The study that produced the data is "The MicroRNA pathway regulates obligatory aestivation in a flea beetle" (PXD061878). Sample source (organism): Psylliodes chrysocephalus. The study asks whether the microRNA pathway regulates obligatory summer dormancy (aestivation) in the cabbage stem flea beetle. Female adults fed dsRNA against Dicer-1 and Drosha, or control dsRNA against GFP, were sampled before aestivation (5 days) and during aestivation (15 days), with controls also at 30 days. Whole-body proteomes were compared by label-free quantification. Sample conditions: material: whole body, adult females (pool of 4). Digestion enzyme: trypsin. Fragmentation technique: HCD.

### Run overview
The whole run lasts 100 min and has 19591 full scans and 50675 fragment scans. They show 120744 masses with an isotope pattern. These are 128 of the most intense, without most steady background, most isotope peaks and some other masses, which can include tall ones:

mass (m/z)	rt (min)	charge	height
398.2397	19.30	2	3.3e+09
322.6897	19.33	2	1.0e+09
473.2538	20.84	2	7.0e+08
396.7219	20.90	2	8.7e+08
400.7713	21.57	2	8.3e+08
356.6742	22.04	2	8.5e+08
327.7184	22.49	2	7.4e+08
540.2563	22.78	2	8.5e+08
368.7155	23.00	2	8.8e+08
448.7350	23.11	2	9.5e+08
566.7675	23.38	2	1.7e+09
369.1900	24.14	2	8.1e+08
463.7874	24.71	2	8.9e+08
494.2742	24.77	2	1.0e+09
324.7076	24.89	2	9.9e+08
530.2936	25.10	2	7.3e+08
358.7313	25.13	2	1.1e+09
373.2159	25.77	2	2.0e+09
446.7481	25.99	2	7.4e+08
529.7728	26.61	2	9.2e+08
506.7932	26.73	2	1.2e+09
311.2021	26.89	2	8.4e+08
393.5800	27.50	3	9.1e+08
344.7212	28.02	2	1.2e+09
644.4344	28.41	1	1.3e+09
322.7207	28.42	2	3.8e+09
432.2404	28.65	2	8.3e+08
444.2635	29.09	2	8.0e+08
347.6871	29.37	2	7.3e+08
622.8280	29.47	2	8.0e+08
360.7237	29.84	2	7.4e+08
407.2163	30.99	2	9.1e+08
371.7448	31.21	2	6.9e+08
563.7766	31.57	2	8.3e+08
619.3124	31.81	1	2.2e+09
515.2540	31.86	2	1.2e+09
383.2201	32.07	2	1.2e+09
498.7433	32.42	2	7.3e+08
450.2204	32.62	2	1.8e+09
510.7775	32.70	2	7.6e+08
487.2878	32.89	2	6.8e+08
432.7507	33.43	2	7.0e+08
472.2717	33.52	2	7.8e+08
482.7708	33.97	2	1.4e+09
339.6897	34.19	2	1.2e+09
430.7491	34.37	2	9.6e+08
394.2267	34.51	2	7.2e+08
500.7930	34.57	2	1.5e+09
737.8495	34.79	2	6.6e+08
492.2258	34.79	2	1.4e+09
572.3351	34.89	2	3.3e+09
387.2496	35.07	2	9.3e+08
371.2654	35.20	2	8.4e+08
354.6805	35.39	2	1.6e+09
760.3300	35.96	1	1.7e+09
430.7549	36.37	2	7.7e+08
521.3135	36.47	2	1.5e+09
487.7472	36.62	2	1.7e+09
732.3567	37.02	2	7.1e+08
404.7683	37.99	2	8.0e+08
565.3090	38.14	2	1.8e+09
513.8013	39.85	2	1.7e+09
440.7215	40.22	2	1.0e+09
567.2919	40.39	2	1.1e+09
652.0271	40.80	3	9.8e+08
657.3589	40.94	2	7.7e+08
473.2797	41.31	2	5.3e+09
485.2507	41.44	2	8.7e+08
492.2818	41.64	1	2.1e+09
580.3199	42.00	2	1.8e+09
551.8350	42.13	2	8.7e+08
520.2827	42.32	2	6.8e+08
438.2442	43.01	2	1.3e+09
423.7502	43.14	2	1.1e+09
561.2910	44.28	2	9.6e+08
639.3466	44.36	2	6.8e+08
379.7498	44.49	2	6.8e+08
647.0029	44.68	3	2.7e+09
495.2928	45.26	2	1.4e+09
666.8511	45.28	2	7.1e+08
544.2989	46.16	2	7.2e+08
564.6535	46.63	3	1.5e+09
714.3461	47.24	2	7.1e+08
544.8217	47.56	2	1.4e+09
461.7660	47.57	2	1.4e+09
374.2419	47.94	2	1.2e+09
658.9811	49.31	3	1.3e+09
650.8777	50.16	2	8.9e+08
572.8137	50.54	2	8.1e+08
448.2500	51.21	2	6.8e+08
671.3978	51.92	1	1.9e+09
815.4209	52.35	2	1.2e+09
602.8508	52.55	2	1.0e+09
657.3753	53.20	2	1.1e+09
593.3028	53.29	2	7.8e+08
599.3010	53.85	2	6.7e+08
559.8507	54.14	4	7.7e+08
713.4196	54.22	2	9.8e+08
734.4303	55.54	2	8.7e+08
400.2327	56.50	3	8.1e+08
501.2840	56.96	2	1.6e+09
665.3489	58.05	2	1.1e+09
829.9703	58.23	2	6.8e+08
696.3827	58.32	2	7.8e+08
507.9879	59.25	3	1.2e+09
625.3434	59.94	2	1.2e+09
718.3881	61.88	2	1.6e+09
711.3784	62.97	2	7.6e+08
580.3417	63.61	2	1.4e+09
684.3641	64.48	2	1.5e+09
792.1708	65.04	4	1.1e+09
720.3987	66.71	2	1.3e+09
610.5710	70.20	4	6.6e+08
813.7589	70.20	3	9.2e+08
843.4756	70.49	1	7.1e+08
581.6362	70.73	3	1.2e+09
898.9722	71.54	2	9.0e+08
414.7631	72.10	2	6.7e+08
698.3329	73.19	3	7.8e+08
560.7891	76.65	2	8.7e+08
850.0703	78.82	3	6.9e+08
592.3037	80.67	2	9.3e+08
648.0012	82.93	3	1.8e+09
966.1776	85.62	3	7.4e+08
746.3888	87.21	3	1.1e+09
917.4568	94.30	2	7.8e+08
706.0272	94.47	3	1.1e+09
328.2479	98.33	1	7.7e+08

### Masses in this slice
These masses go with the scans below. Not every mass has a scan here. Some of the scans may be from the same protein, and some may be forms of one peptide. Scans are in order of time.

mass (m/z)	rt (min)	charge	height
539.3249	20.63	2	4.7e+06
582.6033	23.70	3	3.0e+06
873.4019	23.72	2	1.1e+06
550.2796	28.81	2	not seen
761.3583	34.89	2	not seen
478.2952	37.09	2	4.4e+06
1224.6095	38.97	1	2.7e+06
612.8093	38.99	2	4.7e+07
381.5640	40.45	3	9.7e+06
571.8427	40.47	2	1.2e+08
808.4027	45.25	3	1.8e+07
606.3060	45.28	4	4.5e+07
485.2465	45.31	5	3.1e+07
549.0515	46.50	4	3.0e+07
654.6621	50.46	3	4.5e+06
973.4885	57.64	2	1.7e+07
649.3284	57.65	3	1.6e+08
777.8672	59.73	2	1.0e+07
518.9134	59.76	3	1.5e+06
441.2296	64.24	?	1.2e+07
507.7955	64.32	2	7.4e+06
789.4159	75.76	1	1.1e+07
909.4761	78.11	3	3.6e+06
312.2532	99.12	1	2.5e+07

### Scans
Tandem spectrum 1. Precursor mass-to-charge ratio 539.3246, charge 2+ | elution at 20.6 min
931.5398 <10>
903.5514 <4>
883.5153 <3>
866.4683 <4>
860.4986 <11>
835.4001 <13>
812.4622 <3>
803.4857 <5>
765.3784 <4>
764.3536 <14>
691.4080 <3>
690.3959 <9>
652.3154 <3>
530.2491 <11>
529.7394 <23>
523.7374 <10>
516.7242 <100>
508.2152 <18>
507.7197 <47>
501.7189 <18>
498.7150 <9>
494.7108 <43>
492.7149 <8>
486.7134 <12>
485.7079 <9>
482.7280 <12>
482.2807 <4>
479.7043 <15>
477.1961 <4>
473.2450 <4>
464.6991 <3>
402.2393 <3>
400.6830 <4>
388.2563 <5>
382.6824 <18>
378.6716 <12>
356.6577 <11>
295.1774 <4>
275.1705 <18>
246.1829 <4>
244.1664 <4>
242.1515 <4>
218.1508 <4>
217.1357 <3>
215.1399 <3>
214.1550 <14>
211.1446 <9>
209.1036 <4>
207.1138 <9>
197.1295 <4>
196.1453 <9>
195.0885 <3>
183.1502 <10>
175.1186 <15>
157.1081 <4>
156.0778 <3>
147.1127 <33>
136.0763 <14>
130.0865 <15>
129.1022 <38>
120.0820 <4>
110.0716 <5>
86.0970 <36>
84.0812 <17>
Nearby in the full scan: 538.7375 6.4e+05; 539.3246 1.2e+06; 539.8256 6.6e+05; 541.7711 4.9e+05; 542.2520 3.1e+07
Candidate peptides:
1. RVYATVLGAK, 99%
Explained peaks:
- 84.0812: K-NH3 immonium
- 86.0970: L/I immonium
- 129.1022: y1-H2O+
- 130.0865: y1-NH3+
- 136.0763: Y immonium
- 147.1127: y1+
- 218.1508: y2+
- 242.1515: internal LGA
- 244.1664: y5++
- 275.1705: y3+
- 388.2563: y4+
- 402.2393: b7++
- 473.2450: b4-NH3+
- 690.3959: b6+
- 803.4857: b7+
- 860.4986: b8+
- 931.5398: b9+

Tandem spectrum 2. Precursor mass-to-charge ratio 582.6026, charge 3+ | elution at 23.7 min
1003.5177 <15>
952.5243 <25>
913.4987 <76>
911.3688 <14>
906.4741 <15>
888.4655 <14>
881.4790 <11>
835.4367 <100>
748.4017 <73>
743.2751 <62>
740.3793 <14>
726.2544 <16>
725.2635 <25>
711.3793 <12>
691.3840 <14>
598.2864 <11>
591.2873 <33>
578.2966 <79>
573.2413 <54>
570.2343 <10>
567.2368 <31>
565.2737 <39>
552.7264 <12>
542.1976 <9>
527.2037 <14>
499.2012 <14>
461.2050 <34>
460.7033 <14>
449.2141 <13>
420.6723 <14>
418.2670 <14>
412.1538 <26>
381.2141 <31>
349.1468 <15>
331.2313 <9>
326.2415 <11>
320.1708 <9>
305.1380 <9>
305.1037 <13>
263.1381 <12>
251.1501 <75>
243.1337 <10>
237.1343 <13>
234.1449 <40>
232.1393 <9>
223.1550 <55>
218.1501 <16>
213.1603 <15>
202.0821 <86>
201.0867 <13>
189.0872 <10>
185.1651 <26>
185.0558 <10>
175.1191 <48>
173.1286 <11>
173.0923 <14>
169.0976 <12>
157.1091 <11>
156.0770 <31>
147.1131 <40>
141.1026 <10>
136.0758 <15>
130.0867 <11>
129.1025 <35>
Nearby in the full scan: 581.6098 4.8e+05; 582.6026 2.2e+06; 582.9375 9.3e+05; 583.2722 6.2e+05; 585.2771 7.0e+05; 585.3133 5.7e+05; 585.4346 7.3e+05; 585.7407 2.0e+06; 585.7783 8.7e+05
Candidate peptides:
1. SNMGHSEPASGLC[Carbamidomethyl]SLAK, 99%
Explained peaks:
- 129.1025: y1-H2O+
- 130.0867: y1-NH3+
- 141.1026: internal PA-CO
- 147.1131: y1+
- 169.0976: internal PA
- 185.0558: b2-NH3+
- 202.0821: b2+
- 218.1501: y2+
- 331.2313: y3+
- 412.1538: b8-NH3++
- 418.2670: y4+
- 420.6723: b8++
- 527.2037: b5+
- 578.2966: y5+
- 691.3840: y6+
- 725.2635: b7-H2O+
- 726.2544: b7-NH3+
- 743.2751: b7+
- 748.4017: y7+
- 835.4367: y8+
- 888.4655: y9-H2O+
- 906.4741: y9+
- 911.3688: b9+
- 1003.5177: y10+

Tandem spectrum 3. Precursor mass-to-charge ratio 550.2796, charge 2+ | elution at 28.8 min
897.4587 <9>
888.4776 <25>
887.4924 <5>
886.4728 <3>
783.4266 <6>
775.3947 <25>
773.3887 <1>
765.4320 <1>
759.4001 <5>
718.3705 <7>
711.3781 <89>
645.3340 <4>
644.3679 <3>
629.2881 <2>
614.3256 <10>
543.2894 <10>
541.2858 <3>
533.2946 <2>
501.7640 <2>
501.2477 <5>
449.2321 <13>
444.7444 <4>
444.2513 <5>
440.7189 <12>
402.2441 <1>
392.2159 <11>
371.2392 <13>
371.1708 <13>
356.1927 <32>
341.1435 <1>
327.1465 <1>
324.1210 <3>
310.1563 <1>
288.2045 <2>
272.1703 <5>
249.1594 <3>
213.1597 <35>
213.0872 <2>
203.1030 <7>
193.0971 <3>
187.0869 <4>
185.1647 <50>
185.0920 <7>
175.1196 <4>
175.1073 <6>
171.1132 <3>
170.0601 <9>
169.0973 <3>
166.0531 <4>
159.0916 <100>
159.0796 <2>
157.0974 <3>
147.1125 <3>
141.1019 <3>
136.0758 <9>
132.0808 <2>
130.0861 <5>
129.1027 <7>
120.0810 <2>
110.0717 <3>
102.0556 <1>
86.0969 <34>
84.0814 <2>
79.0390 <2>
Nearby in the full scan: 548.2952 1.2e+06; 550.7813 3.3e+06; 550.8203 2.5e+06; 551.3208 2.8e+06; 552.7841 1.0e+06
Candidate peptides:
1. TTWPAGDVPR, 99%
Explained peaks:
- 141.1019: internal PA-CO
- 159.0916: W immonium
- 169.0973: internal PA
- 175.1073: a2+
- 175.1196: y1+
- 185.0920: b2-H2O+
- 203.1030: b2+
- 272.1703: y2+
- 341.1435: internal PAGD
- 356.1927: y7++
- 371.1708: b3-H2O+
- 371.2392: y3+
- 440.7189: y8-NH3++
- 449.2321: y8++
- 543.2894: y5+
- 614.3256: y6+
- 711.3781: y7+
- 897.4587: y8+

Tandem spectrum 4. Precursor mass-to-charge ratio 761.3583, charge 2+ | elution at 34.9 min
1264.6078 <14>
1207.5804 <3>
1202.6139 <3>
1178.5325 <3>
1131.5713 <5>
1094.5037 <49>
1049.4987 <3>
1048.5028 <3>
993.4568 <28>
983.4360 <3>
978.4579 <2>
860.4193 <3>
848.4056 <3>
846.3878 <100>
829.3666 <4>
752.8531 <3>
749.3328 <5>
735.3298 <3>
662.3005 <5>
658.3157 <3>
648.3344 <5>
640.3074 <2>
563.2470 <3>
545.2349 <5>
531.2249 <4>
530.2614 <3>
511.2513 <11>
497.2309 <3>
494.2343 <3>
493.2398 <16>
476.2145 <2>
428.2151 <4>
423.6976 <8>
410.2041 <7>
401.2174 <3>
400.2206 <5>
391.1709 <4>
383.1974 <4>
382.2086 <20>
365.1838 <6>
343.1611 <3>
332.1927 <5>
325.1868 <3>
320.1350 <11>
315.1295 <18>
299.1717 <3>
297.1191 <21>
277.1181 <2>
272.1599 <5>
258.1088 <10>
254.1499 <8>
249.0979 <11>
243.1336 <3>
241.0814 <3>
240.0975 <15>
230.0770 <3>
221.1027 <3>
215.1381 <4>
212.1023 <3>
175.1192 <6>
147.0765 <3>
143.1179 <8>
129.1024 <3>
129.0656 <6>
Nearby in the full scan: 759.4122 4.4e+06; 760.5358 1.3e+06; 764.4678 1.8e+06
Candidate peptides:
1. EQGITFPSGGMQNR, 99%
Explained peaks:
- 175.1192: y1+
- 215.1381: internal IT
- 240.0975: b2-H2O+
- 241.0814: b2-NH3+
- 254.1499: internal GIT-H2O
- 258.1088: b2+
- 272.1599: internal GIT
- 297.1191: b3-H2O+
- 299.1717: internal QGI
- 315.1295: b3+
- 400.2206: a4+
- 410.2041: b4-H2O+
- 423.6976: y8++
- 428.2151: b4+
- 497.2309: y9++
- 511.2513: b5-H2O+
- 658.3157: b6-H2O+
- 662.3005: y6+
- 749.3328: y7+
- 752.8531: precursor-NH3++
- 829.3666: y8-NH3+
- 846.3878: y8+
- 860.4193: b8+
- 993.4568: y9+
- 1094.5037: y10+
- 1207.5804: y11+
- 1264.6078: y12+

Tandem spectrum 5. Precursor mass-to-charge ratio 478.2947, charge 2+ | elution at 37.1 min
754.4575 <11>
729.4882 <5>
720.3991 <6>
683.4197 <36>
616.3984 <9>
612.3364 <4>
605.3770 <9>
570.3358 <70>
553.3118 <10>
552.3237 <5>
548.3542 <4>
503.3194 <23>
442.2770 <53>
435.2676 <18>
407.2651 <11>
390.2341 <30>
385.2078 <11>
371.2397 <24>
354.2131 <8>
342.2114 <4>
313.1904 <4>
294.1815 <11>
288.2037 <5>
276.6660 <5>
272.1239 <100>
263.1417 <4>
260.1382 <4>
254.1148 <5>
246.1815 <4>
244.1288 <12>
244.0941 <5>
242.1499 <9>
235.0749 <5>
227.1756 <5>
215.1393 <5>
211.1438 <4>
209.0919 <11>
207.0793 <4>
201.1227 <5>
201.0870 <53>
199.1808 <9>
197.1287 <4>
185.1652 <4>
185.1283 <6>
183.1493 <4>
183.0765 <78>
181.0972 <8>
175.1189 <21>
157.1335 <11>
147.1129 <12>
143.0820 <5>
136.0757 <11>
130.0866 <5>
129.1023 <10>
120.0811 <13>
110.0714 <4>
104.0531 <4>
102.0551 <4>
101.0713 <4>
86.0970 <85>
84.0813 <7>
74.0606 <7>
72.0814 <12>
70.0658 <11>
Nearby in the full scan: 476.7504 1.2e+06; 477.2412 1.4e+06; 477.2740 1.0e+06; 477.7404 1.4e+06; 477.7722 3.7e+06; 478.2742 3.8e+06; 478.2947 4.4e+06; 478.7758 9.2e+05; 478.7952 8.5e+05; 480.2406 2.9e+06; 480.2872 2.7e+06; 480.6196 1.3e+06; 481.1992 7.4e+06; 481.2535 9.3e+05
Candidate peptides:
1. EPLLIGSVK, 99%
Explained peaks:
- 70.0658: P immonium
- 72.0814: V immonium
- 84.0813: K-NH3 immonium
- 86.0970: L/I immonium
- 102.0551: a1+
- 129.1023: y1-H2O+
- 130.0866: y1-NH3+
- 147.1129: y1+
- 209.0919: b2-H2O+
- 244.1288: internal GSV
- 246.1815: y2+
- 390.2341: y4+
- 503.3194: y5+
- 616.3984: y6+
- 729.4882: y7+

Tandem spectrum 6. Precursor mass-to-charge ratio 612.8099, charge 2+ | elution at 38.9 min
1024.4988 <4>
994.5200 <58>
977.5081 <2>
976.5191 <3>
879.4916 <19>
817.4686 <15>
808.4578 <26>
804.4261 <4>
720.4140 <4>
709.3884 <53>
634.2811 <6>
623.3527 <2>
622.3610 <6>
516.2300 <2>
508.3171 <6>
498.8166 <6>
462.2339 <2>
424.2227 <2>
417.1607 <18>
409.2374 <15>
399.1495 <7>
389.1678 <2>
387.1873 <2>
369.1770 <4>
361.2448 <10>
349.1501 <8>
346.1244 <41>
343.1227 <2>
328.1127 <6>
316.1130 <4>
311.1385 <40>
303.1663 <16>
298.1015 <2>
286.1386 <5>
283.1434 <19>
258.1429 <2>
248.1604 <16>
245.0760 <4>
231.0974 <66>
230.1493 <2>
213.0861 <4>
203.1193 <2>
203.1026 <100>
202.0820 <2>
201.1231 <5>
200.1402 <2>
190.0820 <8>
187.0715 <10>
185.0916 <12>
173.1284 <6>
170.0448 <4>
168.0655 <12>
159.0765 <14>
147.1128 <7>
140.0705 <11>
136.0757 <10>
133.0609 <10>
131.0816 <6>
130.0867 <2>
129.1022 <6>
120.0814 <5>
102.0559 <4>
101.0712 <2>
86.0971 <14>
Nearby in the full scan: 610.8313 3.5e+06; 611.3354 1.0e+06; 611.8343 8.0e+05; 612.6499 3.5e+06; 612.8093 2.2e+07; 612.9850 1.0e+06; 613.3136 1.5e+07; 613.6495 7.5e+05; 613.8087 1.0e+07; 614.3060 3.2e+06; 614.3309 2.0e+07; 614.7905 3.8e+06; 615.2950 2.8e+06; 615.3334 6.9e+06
Candidate peptides:
1. TEDAVSNFLTK, 99%
Explained peaks:
- 86.0971: L/I immonium
- 102.0559: E immonium
- 120.0814: F immonium
- 129.1022: y1-H2O+
- 130.0867: y1-NH3+
- 147.1128: y1+
- 159.0765: internal DA-CO
- 187.0715: internal DA
- 202.0820: internal SN
- 203.1026: a2+
- 213.0861: b2-H2O+
- 230.1493: y2-H2O+
- 231.0974: b2+
- 245.0760: internal ED
- 248.1604: y2+
- 258.1429: internal AVS
- 286.1386: internal DAV
- 298.1015: internal EDA-H2O
- 303.1663: y5-NH3++
- 316.1130: internal EDA
- 328.1127: b3-H2O+
- 346.1244: b3+
- 349.1501: internal SNF
- 361.2448: y3+
- 389.1678: a4+
- 399.1495: b4-H2O+
- 417.1607: b4+
- 462.2339: internal SNFL
- 508.3171: y4+
- 516.2300: b5+
- 622.3610: y5+
- 709.3884: y6+
- 808.4578: y7+
- 879.4916: y8+
- 994.5200: y9+

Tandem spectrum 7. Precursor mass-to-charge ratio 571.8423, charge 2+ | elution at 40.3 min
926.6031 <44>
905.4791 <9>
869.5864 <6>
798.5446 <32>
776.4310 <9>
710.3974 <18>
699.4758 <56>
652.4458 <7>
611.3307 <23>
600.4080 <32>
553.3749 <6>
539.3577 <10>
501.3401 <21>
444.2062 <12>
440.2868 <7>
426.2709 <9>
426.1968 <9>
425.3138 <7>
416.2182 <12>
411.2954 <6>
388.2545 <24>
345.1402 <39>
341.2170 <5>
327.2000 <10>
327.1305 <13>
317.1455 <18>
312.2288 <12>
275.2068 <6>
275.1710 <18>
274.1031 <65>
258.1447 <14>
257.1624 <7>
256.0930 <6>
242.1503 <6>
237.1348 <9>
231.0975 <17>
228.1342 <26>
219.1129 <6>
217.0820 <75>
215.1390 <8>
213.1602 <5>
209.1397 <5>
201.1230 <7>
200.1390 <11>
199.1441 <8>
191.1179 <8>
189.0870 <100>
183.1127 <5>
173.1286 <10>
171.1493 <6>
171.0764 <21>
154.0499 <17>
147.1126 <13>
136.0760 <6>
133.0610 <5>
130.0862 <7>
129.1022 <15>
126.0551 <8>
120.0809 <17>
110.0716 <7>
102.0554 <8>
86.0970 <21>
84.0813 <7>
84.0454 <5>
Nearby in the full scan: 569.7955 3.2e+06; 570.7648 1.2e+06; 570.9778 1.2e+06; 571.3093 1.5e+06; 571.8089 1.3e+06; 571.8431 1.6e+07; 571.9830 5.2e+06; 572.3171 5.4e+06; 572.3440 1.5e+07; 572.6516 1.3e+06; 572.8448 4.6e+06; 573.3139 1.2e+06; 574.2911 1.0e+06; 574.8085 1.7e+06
Candidate peptides:
1. SEGAVVVLLQK, 99%
Explained peaks:
- 84.0454: E-H2O immonium
- 84.0813: K-NH3 immonium
- 86.0970: L/I immonium
- 102.0554: E immonium
- 129.1022: y1-H2O+
- 130.0862: y1-NH3+
- 147.1126: y1+
- 171.1493: internal VV-CO
- 189.0870: a2+
- 199.1441: internal VV
- 213.1602: internal VL
- 217.0820: b2+
- 228.1342: internal GAV
- 242.1503: internal LQ
- 256.0930: b3-H2O+
- 257.1624: y2-H2O+
- 258.1447: y2-NH3+
- 274.1031: b3+
- 275.1710: y2+
- 312.2288: internal VVL
- 317.1455: a4+
- 327.1305: b4-H2O+
- 327.2000: internal GAVV
- 345.1402: b4+
- 388.2545: y3+
- 411.2954: internal VVVL
- 425.3138: internal VVLL
- 426.1968: b5-H2O+
- 444.2062: b5+
- 501.3401: y4+
- 600.4080: y5+
- 699.4758: y6+
- 798.5446: y7+
- 869.5864: y8+
- 926.6031: y9+

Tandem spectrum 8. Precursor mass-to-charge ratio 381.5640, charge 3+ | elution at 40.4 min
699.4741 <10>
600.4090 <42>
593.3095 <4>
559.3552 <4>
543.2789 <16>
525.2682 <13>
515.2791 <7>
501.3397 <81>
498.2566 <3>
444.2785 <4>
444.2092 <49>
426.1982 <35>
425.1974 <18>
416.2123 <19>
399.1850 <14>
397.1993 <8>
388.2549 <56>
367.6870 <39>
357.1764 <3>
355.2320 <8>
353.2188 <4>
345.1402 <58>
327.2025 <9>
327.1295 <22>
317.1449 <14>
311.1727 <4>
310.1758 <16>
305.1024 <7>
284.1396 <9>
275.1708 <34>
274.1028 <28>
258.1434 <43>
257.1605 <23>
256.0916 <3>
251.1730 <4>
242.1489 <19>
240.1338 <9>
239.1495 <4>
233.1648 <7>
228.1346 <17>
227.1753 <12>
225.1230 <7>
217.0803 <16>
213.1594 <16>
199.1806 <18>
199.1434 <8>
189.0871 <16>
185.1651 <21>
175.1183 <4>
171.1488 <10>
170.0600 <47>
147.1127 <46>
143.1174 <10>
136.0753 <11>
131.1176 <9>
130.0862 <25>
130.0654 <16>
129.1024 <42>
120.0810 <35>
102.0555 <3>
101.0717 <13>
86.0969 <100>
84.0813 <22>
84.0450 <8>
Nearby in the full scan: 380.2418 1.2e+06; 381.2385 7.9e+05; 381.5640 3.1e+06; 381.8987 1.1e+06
The same neutral mass as scan 7, in a different charge state and at about the same time. Shared peaks include scan 7's b4+, b5+, y1+, y2+, y3+, y4+, y5+ and y6+.
Candidate peptides:
1. SEGAVVVLLQK, 99%
Explained peaks:
- 84.0450: E-H2O immonium
- 84.0813: K-NH3 immonium
- 86.0969: L/I immonium
- 101.0717: Q immonium
- 102.0555: E immonium
- 129.1024: y1-H2O+
- 130.0862: y1-NH3+
- 147.1127: y1+
- 171.1488: internal VV-CO
- 185.1651: internal VL-CO
- 189.0871: a2+
- 199.1434: internal VV
- 199.1806: internal LL-CO
- 213.1594: internal VL
- 217.0803: b2+
- 227.1753: internal LL
- 228.1346: internal GAV
- 242.1489: internal LQ
- 251.1730: y4++
- 256.0916: b3-H2O+
- 257.1605: y2-H2O+
- 258.1434: y2-NH3+
- 274.1028: b3+
- 275.1708: y2+
- 317.1449: a4+
- 327.1295: b4-H2O+
- 327.2025: internal GAVV
- 345.1402: b4+
- 355.2320: internal LLQ
- 357.1764: internal EGAV
- 388.2549: y3+
- 416.2123: a5+
- 426.1982: b5-H2O+
- 444.2092: b5+
- 501.3397: y4+
- 515.2791: a6+
- 525.2682: b6-H2O+
- 543.2789: b6+
- 600.4090: y5+
- 699.4741: y6+

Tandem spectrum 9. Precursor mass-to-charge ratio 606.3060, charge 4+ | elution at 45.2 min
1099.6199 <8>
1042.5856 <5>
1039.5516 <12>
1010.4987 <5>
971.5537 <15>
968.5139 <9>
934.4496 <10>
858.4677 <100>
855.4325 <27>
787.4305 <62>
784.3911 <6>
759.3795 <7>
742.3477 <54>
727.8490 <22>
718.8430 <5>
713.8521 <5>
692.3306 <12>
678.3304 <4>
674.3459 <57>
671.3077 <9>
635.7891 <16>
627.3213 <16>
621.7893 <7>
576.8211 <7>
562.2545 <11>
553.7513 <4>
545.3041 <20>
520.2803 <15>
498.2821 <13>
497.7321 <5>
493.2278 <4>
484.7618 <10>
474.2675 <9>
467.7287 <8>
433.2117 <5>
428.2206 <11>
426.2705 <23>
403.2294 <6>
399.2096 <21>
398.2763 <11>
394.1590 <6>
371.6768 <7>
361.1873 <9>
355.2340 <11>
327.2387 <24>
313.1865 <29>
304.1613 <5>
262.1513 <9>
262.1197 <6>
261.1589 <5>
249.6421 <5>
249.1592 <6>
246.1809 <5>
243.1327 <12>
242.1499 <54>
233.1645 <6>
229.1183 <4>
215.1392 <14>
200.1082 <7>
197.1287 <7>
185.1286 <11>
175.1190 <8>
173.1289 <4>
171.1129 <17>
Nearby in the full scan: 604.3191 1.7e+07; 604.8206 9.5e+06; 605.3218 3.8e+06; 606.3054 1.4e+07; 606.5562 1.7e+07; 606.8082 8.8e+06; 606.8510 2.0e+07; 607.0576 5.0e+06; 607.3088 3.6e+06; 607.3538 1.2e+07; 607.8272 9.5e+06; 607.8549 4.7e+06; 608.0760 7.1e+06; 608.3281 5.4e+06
Candidate peptides:
1. IEQHKNDEEFLALIDEVHSR, 99%
Explained peaks:
- 175.1190: y1+
- 200.1082: y3++
- 215.1392: a2+
- 243.1327: b2+
- 249.6421: y4++
- 262.1513: y2+
- 371.6768: y6++
- 399.2096: y3+
- 428.2206: y7++
- 433.2117: b7++
- 484.7618: y8++
- 497.7321: b8++
- 498.2821: y4+
- 520.2803: y9++
- 562.2545: b9++
- 576.8211: y10++
- 627.3213: y5+
- 635.7891: b10++
- 692.3306: b11++
- 718.8430: b12-H2O++
- 727.8490: b12++
- 742.3477: y6+
- 784.3911: b13++
- 855.4325: y7+
- 968.5139: y8+
- 1039.5516: y9+
Probably mixed in: LGAIAIEAAVER [z=2] - b2+ 171.1129, b3+ 242.1499, y2+ 304.1613, b4+ 355.2340, y3+ 403.2294, b5+ 426.2705, y4+ 474.2675, y5+ 545.3041, y6+ 674.3459, y7+ 787.4305, y8+ 858.4677, y9+ 971.5537, y10+ 1042.5856

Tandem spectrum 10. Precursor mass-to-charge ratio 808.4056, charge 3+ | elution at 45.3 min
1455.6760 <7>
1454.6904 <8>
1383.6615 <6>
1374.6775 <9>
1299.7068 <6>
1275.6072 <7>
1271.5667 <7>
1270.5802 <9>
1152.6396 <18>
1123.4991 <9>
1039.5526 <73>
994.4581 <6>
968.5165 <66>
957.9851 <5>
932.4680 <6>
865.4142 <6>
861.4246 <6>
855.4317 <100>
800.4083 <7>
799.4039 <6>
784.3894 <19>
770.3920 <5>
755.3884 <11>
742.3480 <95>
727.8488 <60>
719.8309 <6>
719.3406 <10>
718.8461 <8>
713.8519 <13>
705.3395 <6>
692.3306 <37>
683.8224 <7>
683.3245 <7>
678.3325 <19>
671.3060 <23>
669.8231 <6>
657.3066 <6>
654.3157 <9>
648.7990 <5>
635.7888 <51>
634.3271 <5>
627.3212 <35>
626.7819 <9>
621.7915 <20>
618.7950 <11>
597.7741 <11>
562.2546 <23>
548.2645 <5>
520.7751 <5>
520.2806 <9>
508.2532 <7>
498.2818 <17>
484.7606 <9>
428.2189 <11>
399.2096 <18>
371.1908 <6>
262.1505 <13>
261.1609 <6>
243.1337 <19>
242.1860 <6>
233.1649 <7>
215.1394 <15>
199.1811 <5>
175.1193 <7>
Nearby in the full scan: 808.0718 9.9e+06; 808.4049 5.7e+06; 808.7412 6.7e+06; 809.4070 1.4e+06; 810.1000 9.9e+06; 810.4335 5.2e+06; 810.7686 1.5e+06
Candidate peptides:
1. IEQHKNDEEFLALIDEVHSR isolated at M+1, 99%
Explained peaks:
- 175.1193: y1+
- 215.1394: a2+
- 233.1649: internal FL-CO
- 243.1337: b2+
- 261.1609: internal FL
- 262.1505: y2+
- 371.1908: b3+
- 399.2096: y3+
- 428.2189: y7++
- 484.7606: y8++
- 498.2818: y4+
- 508.2532: b4+
- 520.2806: y9++
- 562.2546: b9++
- 626.7819: b10-H2O++
- 627.3212: y5+
- 635.7888: b10++
- 683.3245: b11-H2O++
- 683.8224: b11-NH3++
- 692.3306: b11++
- 718.8461: b12-H2O++
- 719.3406: b12-NH3++
- 727.8488: b12++
- 742.3480: y6+
- 770.3920: y13-H2O++
- 784.3894: b13++
- 855.4317: y7+
- 865.4142: b7+
- 957.9851: y16++
- 968.5165: y8+
- 994.4581: b8+
- 1039.5526: y9+
- 1123.4991: b9+
- 1152.6396: y10+
- 1270.5802: b10+
- 1299.7068: y11+
- 1383.6615: b11+
- 1454.6904: b12+

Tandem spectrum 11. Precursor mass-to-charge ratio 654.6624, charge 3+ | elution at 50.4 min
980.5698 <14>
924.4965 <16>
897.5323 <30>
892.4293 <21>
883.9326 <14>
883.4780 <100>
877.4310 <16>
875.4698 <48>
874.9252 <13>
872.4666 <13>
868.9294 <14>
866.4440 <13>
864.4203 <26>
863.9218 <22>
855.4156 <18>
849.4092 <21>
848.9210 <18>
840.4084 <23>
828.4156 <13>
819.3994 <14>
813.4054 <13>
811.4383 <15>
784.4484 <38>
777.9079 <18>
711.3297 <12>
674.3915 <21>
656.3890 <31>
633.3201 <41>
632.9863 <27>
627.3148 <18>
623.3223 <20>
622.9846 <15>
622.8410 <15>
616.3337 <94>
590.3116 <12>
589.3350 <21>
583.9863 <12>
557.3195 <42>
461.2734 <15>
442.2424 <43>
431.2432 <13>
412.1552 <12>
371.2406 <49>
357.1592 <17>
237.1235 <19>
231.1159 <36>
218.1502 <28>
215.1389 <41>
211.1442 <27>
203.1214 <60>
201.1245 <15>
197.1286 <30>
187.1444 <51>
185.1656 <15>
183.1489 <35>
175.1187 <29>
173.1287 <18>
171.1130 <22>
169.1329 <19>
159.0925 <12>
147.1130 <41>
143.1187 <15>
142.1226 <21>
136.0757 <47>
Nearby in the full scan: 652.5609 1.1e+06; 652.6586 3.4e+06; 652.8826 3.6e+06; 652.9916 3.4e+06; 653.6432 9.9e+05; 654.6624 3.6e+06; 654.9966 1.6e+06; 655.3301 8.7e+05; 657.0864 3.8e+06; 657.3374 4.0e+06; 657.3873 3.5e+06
Candidate peptides:
1. MVIAMESGM[Oxidation]IPQNLHFK, 45%
2. MVIAM[Oxidation]ESGMIPQNLHFK, 45%
These differ only in where the modification sits.
Explained peaks (top candidate):
- 147.1130: y1+
- 203.1214: a2+
- 231.1159: b2+
- 431.2432: y3+
- 442.2424: y7++
- 883.4780: y7+

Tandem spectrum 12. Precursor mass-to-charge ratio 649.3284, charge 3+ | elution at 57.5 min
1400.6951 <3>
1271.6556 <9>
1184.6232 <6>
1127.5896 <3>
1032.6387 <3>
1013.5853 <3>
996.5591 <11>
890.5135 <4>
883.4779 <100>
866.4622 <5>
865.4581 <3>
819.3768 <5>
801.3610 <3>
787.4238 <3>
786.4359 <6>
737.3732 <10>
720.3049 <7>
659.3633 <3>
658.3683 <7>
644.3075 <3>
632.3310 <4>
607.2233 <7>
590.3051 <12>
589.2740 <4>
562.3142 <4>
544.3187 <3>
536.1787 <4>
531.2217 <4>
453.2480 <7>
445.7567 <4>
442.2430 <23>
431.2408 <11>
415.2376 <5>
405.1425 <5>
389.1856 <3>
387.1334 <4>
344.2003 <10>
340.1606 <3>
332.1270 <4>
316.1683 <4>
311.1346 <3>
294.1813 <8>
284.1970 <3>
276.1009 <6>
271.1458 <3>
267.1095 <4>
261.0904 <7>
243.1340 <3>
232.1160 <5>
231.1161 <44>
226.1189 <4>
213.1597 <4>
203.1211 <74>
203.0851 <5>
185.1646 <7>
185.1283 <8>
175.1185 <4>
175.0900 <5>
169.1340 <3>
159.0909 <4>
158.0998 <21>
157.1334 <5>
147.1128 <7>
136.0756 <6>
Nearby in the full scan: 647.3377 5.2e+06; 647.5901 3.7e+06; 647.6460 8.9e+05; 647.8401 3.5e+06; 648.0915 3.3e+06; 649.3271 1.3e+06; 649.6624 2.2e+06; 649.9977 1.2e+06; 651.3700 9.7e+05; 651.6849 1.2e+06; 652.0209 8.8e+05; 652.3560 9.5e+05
Candidate peptides:
1. MVIAMESGMIPQNLHFK, 99%
Explained peaks:
- 147.1128: y1+
- 157.1334: internal IA-CO
- 175.0900: internal AM-CO
- 185.1283: internal IA
- 185.1646: internal VI-CO
- 203.0851: internal AM
- 203.1211: a2+
- 213.1597: internal VI
- 226.1189: internal PQ
- 231.1161: b2+
- 261.0904: internal ME
- 276.1009: internal SGM
- 284.1970: internal VIA
- 294.1813: y2+
- 316.1683: internal IAM
- 332.1270: internal AME
- 340.1606: internal PQN
- 344.2003: b3+
- 389.1856: internal SGMI
- 405.1425: internal MESG
- 415.2376: b4+
- 431.2408: y3+
- 442.2430: y7++
- 453.2480: internal IPQN
- 544.3187: y4+
- 590.3051: internal PQNLH
- 658.3683: y5+
- 737.3732: internal PQNLHF
- 801.3610: b8-H2O+
- 819.3768: b8+
- 883.4779: y7+
- 996.5591: y8+
- 1184.6232: y10+
- 1271.6556: y11+
- 1400.6951: y12+

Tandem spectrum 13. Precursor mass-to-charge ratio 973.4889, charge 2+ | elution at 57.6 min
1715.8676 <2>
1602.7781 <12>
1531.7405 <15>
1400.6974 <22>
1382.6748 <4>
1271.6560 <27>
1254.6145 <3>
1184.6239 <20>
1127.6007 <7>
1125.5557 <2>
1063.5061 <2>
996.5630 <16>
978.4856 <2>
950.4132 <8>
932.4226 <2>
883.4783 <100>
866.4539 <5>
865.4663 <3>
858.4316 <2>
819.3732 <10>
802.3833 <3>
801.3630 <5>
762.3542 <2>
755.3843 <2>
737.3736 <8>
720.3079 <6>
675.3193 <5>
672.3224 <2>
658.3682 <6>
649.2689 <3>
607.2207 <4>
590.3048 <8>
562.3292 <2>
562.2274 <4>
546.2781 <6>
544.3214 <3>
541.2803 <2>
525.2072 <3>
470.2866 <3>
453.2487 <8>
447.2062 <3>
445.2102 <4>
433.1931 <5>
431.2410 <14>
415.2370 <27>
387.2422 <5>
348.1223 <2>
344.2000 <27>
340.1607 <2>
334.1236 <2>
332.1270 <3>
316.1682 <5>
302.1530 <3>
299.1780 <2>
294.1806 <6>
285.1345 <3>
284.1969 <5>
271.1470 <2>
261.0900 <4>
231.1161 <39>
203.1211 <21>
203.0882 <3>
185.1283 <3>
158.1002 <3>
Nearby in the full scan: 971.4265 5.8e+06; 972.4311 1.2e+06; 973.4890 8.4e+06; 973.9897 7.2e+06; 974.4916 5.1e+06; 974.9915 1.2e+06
The same neutral mass as scan 12, in a different charge state and at about the same time. Shared peaks include that scan's y3+, y4+, y5+, y7+, y8+, y10+, y11+ and y12+.
Candidate peptides:
1. MVIAMESGMIPQNLHFK, 99%
Explained peaks:
- 185.1283: internal IA
- 203.1211: a2+
- 231.1161: b2+
- 261.0900: internal ME
- 284.1969: internal VIA
- 285.1345: internal HF
- 294.1806: y2+
- 302.1530: internal GMI
- 316.1682: internal IAM
- 332.1270: internal AME
- 340.1607: internal PQN
- 344.2000: b3+
- 348.1223: internal MES
- 387.2422: a4+
- 415.2370: b4+
- 431.2410: y3+
- 445.2102: internal IAME
- 453.2487: internal IPQN
- 544.3214: y4+
- 546.2781: b5+
- 590.3048: internal PQNLH
- 658.3682: y5+
- 675.3193: b6+
- 737.3736: internal PQNLHF
- 762.3542: b7+
- 801.3630: b8-H2O+
- 819.3732: b8+
- 858.4316: y15++
- 866.4539: y7-NH3+
- 883.4783: y7+
- 950.4132: b9+
- 996.5630: y8+
- 1063.5061: b10+
- 1127.6007: y9+
- 1184.6239: y10+
- 1271.6560: y11+
- 1400.6974: y12+
- 1531.7405: y13+
- 1602.7781: y14+
- 1715.8676: y15+

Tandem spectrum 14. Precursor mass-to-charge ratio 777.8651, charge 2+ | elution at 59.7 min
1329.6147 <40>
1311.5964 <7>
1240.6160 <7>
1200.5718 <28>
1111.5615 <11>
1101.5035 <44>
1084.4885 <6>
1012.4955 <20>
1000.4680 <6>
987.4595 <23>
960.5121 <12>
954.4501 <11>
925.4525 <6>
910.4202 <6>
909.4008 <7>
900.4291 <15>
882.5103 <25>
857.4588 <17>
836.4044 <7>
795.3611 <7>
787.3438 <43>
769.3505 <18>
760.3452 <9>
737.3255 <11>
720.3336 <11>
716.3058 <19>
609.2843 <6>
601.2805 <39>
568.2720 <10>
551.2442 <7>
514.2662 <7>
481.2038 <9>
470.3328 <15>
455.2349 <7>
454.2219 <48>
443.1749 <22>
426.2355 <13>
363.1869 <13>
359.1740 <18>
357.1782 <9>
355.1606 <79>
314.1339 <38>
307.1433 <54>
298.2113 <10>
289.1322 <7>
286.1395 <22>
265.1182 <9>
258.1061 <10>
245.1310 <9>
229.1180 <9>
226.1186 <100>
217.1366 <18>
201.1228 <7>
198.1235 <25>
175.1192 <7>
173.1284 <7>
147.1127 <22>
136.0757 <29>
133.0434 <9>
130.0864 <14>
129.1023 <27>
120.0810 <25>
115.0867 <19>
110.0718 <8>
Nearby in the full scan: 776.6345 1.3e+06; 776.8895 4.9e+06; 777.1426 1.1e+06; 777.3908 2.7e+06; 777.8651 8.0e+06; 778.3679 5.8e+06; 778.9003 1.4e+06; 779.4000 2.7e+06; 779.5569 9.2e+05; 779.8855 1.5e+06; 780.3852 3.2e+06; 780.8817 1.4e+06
Candidate peptides:
1. PQEVNSIADFFC[Carbamidomethyl]K, 99%
Explained peaks:
- 120.0810: F immonium
- 129.1023: y1-H2O+
- 130.0864: y1-NH3+
- 133.0434: C(cam) immonium
- 147.1127: y1+
- 173.1284: internal SI-CO
- 198.1235: a2+
- 201.1228: internal SI
- 226.1186: b2+
- 229.1180: internal EV
- 258.1061: internal QE
- 289.1322: y2-H2O+
- 307.1433: y2+
- 355.1606: b3+
- 357.1782: internal QEV
- 551.2442: b5-NH3+
- 568.2720: b5+
- 601.2805: y4+
- 716.3058: y5+
- 720.3336: y12-H2O++
- 769.3505: precursor-NH3++
- 787.3438: y6+
- 900.4291: y7+
- 954.4501: b9+
- 987.4595: y8+
- 1084.4885: b10-NH3+
- 1200.5718: y10+
- 1311.5964: y11-H2O+
- 1329.6147: y11+

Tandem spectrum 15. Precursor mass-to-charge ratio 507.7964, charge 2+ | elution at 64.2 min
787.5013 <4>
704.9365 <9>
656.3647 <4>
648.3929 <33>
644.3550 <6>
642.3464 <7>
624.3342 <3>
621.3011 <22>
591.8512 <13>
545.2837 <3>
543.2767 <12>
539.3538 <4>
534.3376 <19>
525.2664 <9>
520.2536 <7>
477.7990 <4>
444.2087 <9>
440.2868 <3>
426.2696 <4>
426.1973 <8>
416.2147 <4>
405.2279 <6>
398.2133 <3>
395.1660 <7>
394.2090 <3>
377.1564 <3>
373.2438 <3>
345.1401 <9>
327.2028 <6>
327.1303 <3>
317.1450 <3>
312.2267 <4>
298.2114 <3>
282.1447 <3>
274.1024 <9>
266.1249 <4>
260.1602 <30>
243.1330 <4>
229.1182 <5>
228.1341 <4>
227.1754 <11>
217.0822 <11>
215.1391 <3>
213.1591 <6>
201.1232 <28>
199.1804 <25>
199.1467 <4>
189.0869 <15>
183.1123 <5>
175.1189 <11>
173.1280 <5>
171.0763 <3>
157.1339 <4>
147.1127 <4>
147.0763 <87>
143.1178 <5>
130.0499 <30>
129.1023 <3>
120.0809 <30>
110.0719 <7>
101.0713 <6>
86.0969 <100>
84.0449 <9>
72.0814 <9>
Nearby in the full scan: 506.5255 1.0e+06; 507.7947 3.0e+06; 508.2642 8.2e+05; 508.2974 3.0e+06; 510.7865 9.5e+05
Compared with scan 7, this peptide measures about 128.09 Da lighter. The peaks in common include that scan's b2+, b3+, b4+ and b5+. Moved by the same mass: scan 7's y2+ to 147.0763 (y1+ here), y3+ to 260.1602 (y2+ here), y4+ to 373.2438 (y3+ here).
Candidate peptides:
1. SEGAVVVLLQ, 99%
Explained peaks:
- 72.0814: V immonium
- 84.0449: E-H2O immonium
- 86.0969: L/I immonium
- 101.0713: Q immonium
- 130.0499: y1-NH3+
- 147.0763: y1+
- 189.0869: a2+
- 199.1804: internal LL-CO
- 213.1591: internal VL
- 217.0822: b2+
- 227.1754: internal LL
- 228.1341: internal GAV
- 243.1330: y2-NH3+
- 260.1602: y2+
- 274.1024: b3+
- 298.2114: internal VVV
- 312.2267: internal VVL
- 317.1450: a4+
- 327.1303: b4-H2O+
- 327.2028: internal GAVV
- 345.1401: b4+
- 373.2438: y3+
- 416.2147: a5+
- 426.1973: b5-H2O+
- 444.2087: b5+
- 525.2664: b6-H2O+
- 543.2767: b6+
- 624.3342: b7-H2O+
- 642.3464: b7+

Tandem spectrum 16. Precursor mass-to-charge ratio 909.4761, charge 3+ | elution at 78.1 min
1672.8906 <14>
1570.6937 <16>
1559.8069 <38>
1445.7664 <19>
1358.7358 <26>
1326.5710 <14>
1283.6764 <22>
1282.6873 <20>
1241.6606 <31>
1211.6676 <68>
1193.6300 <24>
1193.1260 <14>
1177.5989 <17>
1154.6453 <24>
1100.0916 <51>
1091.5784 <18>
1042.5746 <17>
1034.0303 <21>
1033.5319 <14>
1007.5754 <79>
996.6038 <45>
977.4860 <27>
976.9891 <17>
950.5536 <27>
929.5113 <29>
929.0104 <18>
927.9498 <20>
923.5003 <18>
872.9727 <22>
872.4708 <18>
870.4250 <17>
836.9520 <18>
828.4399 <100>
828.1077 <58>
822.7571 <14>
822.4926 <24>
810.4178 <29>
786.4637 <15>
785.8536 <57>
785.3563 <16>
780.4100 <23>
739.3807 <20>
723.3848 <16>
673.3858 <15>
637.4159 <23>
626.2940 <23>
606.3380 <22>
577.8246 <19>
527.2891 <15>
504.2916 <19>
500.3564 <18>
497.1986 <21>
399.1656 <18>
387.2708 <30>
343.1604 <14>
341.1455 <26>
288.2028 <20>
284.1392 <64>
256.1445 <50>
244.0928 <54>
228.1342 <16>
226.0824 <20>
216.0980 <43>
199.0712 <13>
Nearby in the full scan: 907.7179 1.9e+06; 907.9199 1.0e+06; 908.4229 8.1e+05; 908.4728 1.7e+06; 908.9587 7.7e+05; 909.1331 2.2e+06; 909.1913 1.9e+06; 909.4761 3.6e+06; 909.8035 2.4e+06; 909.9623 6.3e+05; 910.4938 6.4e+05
Candidate peptides:
1. NEPWN[Deamidated]GGILAINSFGFGGANAHIVLR isolated at M+1, 85%
Explained peaks:
- 216.0980: a2+
- 226.0824: b2-H2O+
- 228.1342: internal IN
- 244.0928: b2+
- 256.1445: internal PW-CO
- 284.1392: internal PW
- 288.2028: y2+
- 341.1455: b3+
- 343.1604: internal N[Deamidated]GGI
- 387.2708: y3+
- 399.1656: internal PWN[Deamidated]
- 500.3564: y4+
- 504.2916: y10++
- 577.8246: y11++
- 606.3380: y12++
- 626.2940: internal PWN[Deamidated]GGI
- 637.4159: y5+
- 723.3848: y14++
- 780.4100: y15++
- 822.4926: y7+
- 828.1077: y24+++
- 828.4399: y16-NH3++
- 836.9520: y16++
- 872.4708: y17++
- 872.9727: y17++ isotope
- 929.0104: y18++
- 929.5113: y18++ isotope
- 950.5536: y9+
- 1007.5754: y10+
- 1042.5746: y21++
- 1091.5784: y22-NH3++
- 1100.0916: y22++
- 1154.6453: y11+
- 1193.1260: y23++
- 1193.6300: y23++ isotope
- 1211.6676: y12+
- 1241.6606: y24++
- 1358.7358: y13+
- 1445.7664: y14+
- 1559.8069: y15+
- 1672.8906: y16+

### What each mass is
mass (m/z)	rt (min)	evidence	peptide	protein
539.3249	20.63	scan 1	RVYATVLGAK	Fatty acid synthase (A0A9P0DBQ1)
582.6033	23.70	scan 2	SNMGHSEPASGLC[Carbamidomethyl]SLAK	Fatty acid synthase (A0A9P0DBQ1)
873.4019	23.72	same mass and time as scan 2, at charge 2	SNMGHSEPASGLC[Carbamidomethyl]SLAK	Fatty acid synthase (A0A9P0DBQ1)
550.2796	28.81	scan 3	TTWPAGDVPR	Fatty acid synthase (A0A9P0DBQ1)
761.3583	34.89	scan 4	EQGITFPSGGMQNR	Fatty acid synthase (A0A9P0DBQ1)
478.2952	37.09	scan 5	EPLLIGSVK	Fatty acid synthase (A0A9P0DBQ1)
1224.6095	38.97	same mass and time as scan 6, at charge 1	TEDAVSNFLTK	Fatty acid synthase (A0A9P0DBQ1)
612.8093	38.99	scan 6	TEDAVSNFLTK	Fatty acid synthase (A0A9P0DBQ1)
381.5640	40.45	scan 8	SEGAVVVLLQK	Fatty acid synthase (A0A9P0DBQ1)
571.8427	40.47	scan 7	SEGAVVVLLQK	Fatty acid synthase (A0A9P0DBQ1)
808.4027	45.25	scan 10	IEQHKNDEEFLALIDEVHSR isolated at M+1	Fatty acid synthase (A0A9P0DBQ1)
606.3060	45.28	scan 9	IEQHKNDEEFLALIDEVHSR	Fatty acid synthase (A0A9P0DBQ1)
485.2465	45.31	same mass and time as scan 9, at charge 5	IEQHKNDEEFLALIDEVHSR	Fatty acid synthase (A0A9P0DBQ1)
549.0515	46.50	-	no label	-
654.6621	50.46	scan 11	MVIAMESGM[Oxidation]IPQNLHFK (site uncertain)	Fatty acid synthase (A0A9P0DBQ1)
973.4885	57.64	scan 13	MVIAMESGMIPQNLHFK	Fatty acid synthase (A0A9P0DBQ1)
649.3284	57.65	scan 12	MVIAMESGMIPQNLHFK	Fatty acid synthase (A0A9P0DBQ1)
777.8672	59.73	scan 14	PQEVNSIADFFC[Carbamidomethyl]K	Fatty acid synthase (A0A9P0DBQ1)
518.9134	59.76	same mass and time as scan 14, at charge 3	PQEVNSIADFFC[Carbamidomethyl]K	Fatty acid synthase (A0A9P0DBQ1)
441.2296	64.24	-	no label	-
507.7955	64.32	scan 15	SEGAVVVLLQ	Fatty acid synthase (A0A9P0DBQ1)
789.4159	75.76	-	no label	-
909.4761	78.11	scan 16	NEPWN[Deamidated]GGILAINSFGFGGANAHIVLR isolated at M+1	Fatty acid synthase (A0A9P0DBQ1)
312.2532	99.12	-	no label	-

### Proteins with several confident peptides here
- Scans 1, 2, 3, 4, 5, 6, 7, 8, 9, 10, 11, 12, 13, 14, 15 and 16: 12 peptides of Fatty acid synthase (PSYICH_LOCUS15116, A0A9P0DBQ1). These scans cover residues 241-251, 257-266, 274-287, 318-330, 334-376, 396-421, 428-437 and 445-475 of its 2380 residues.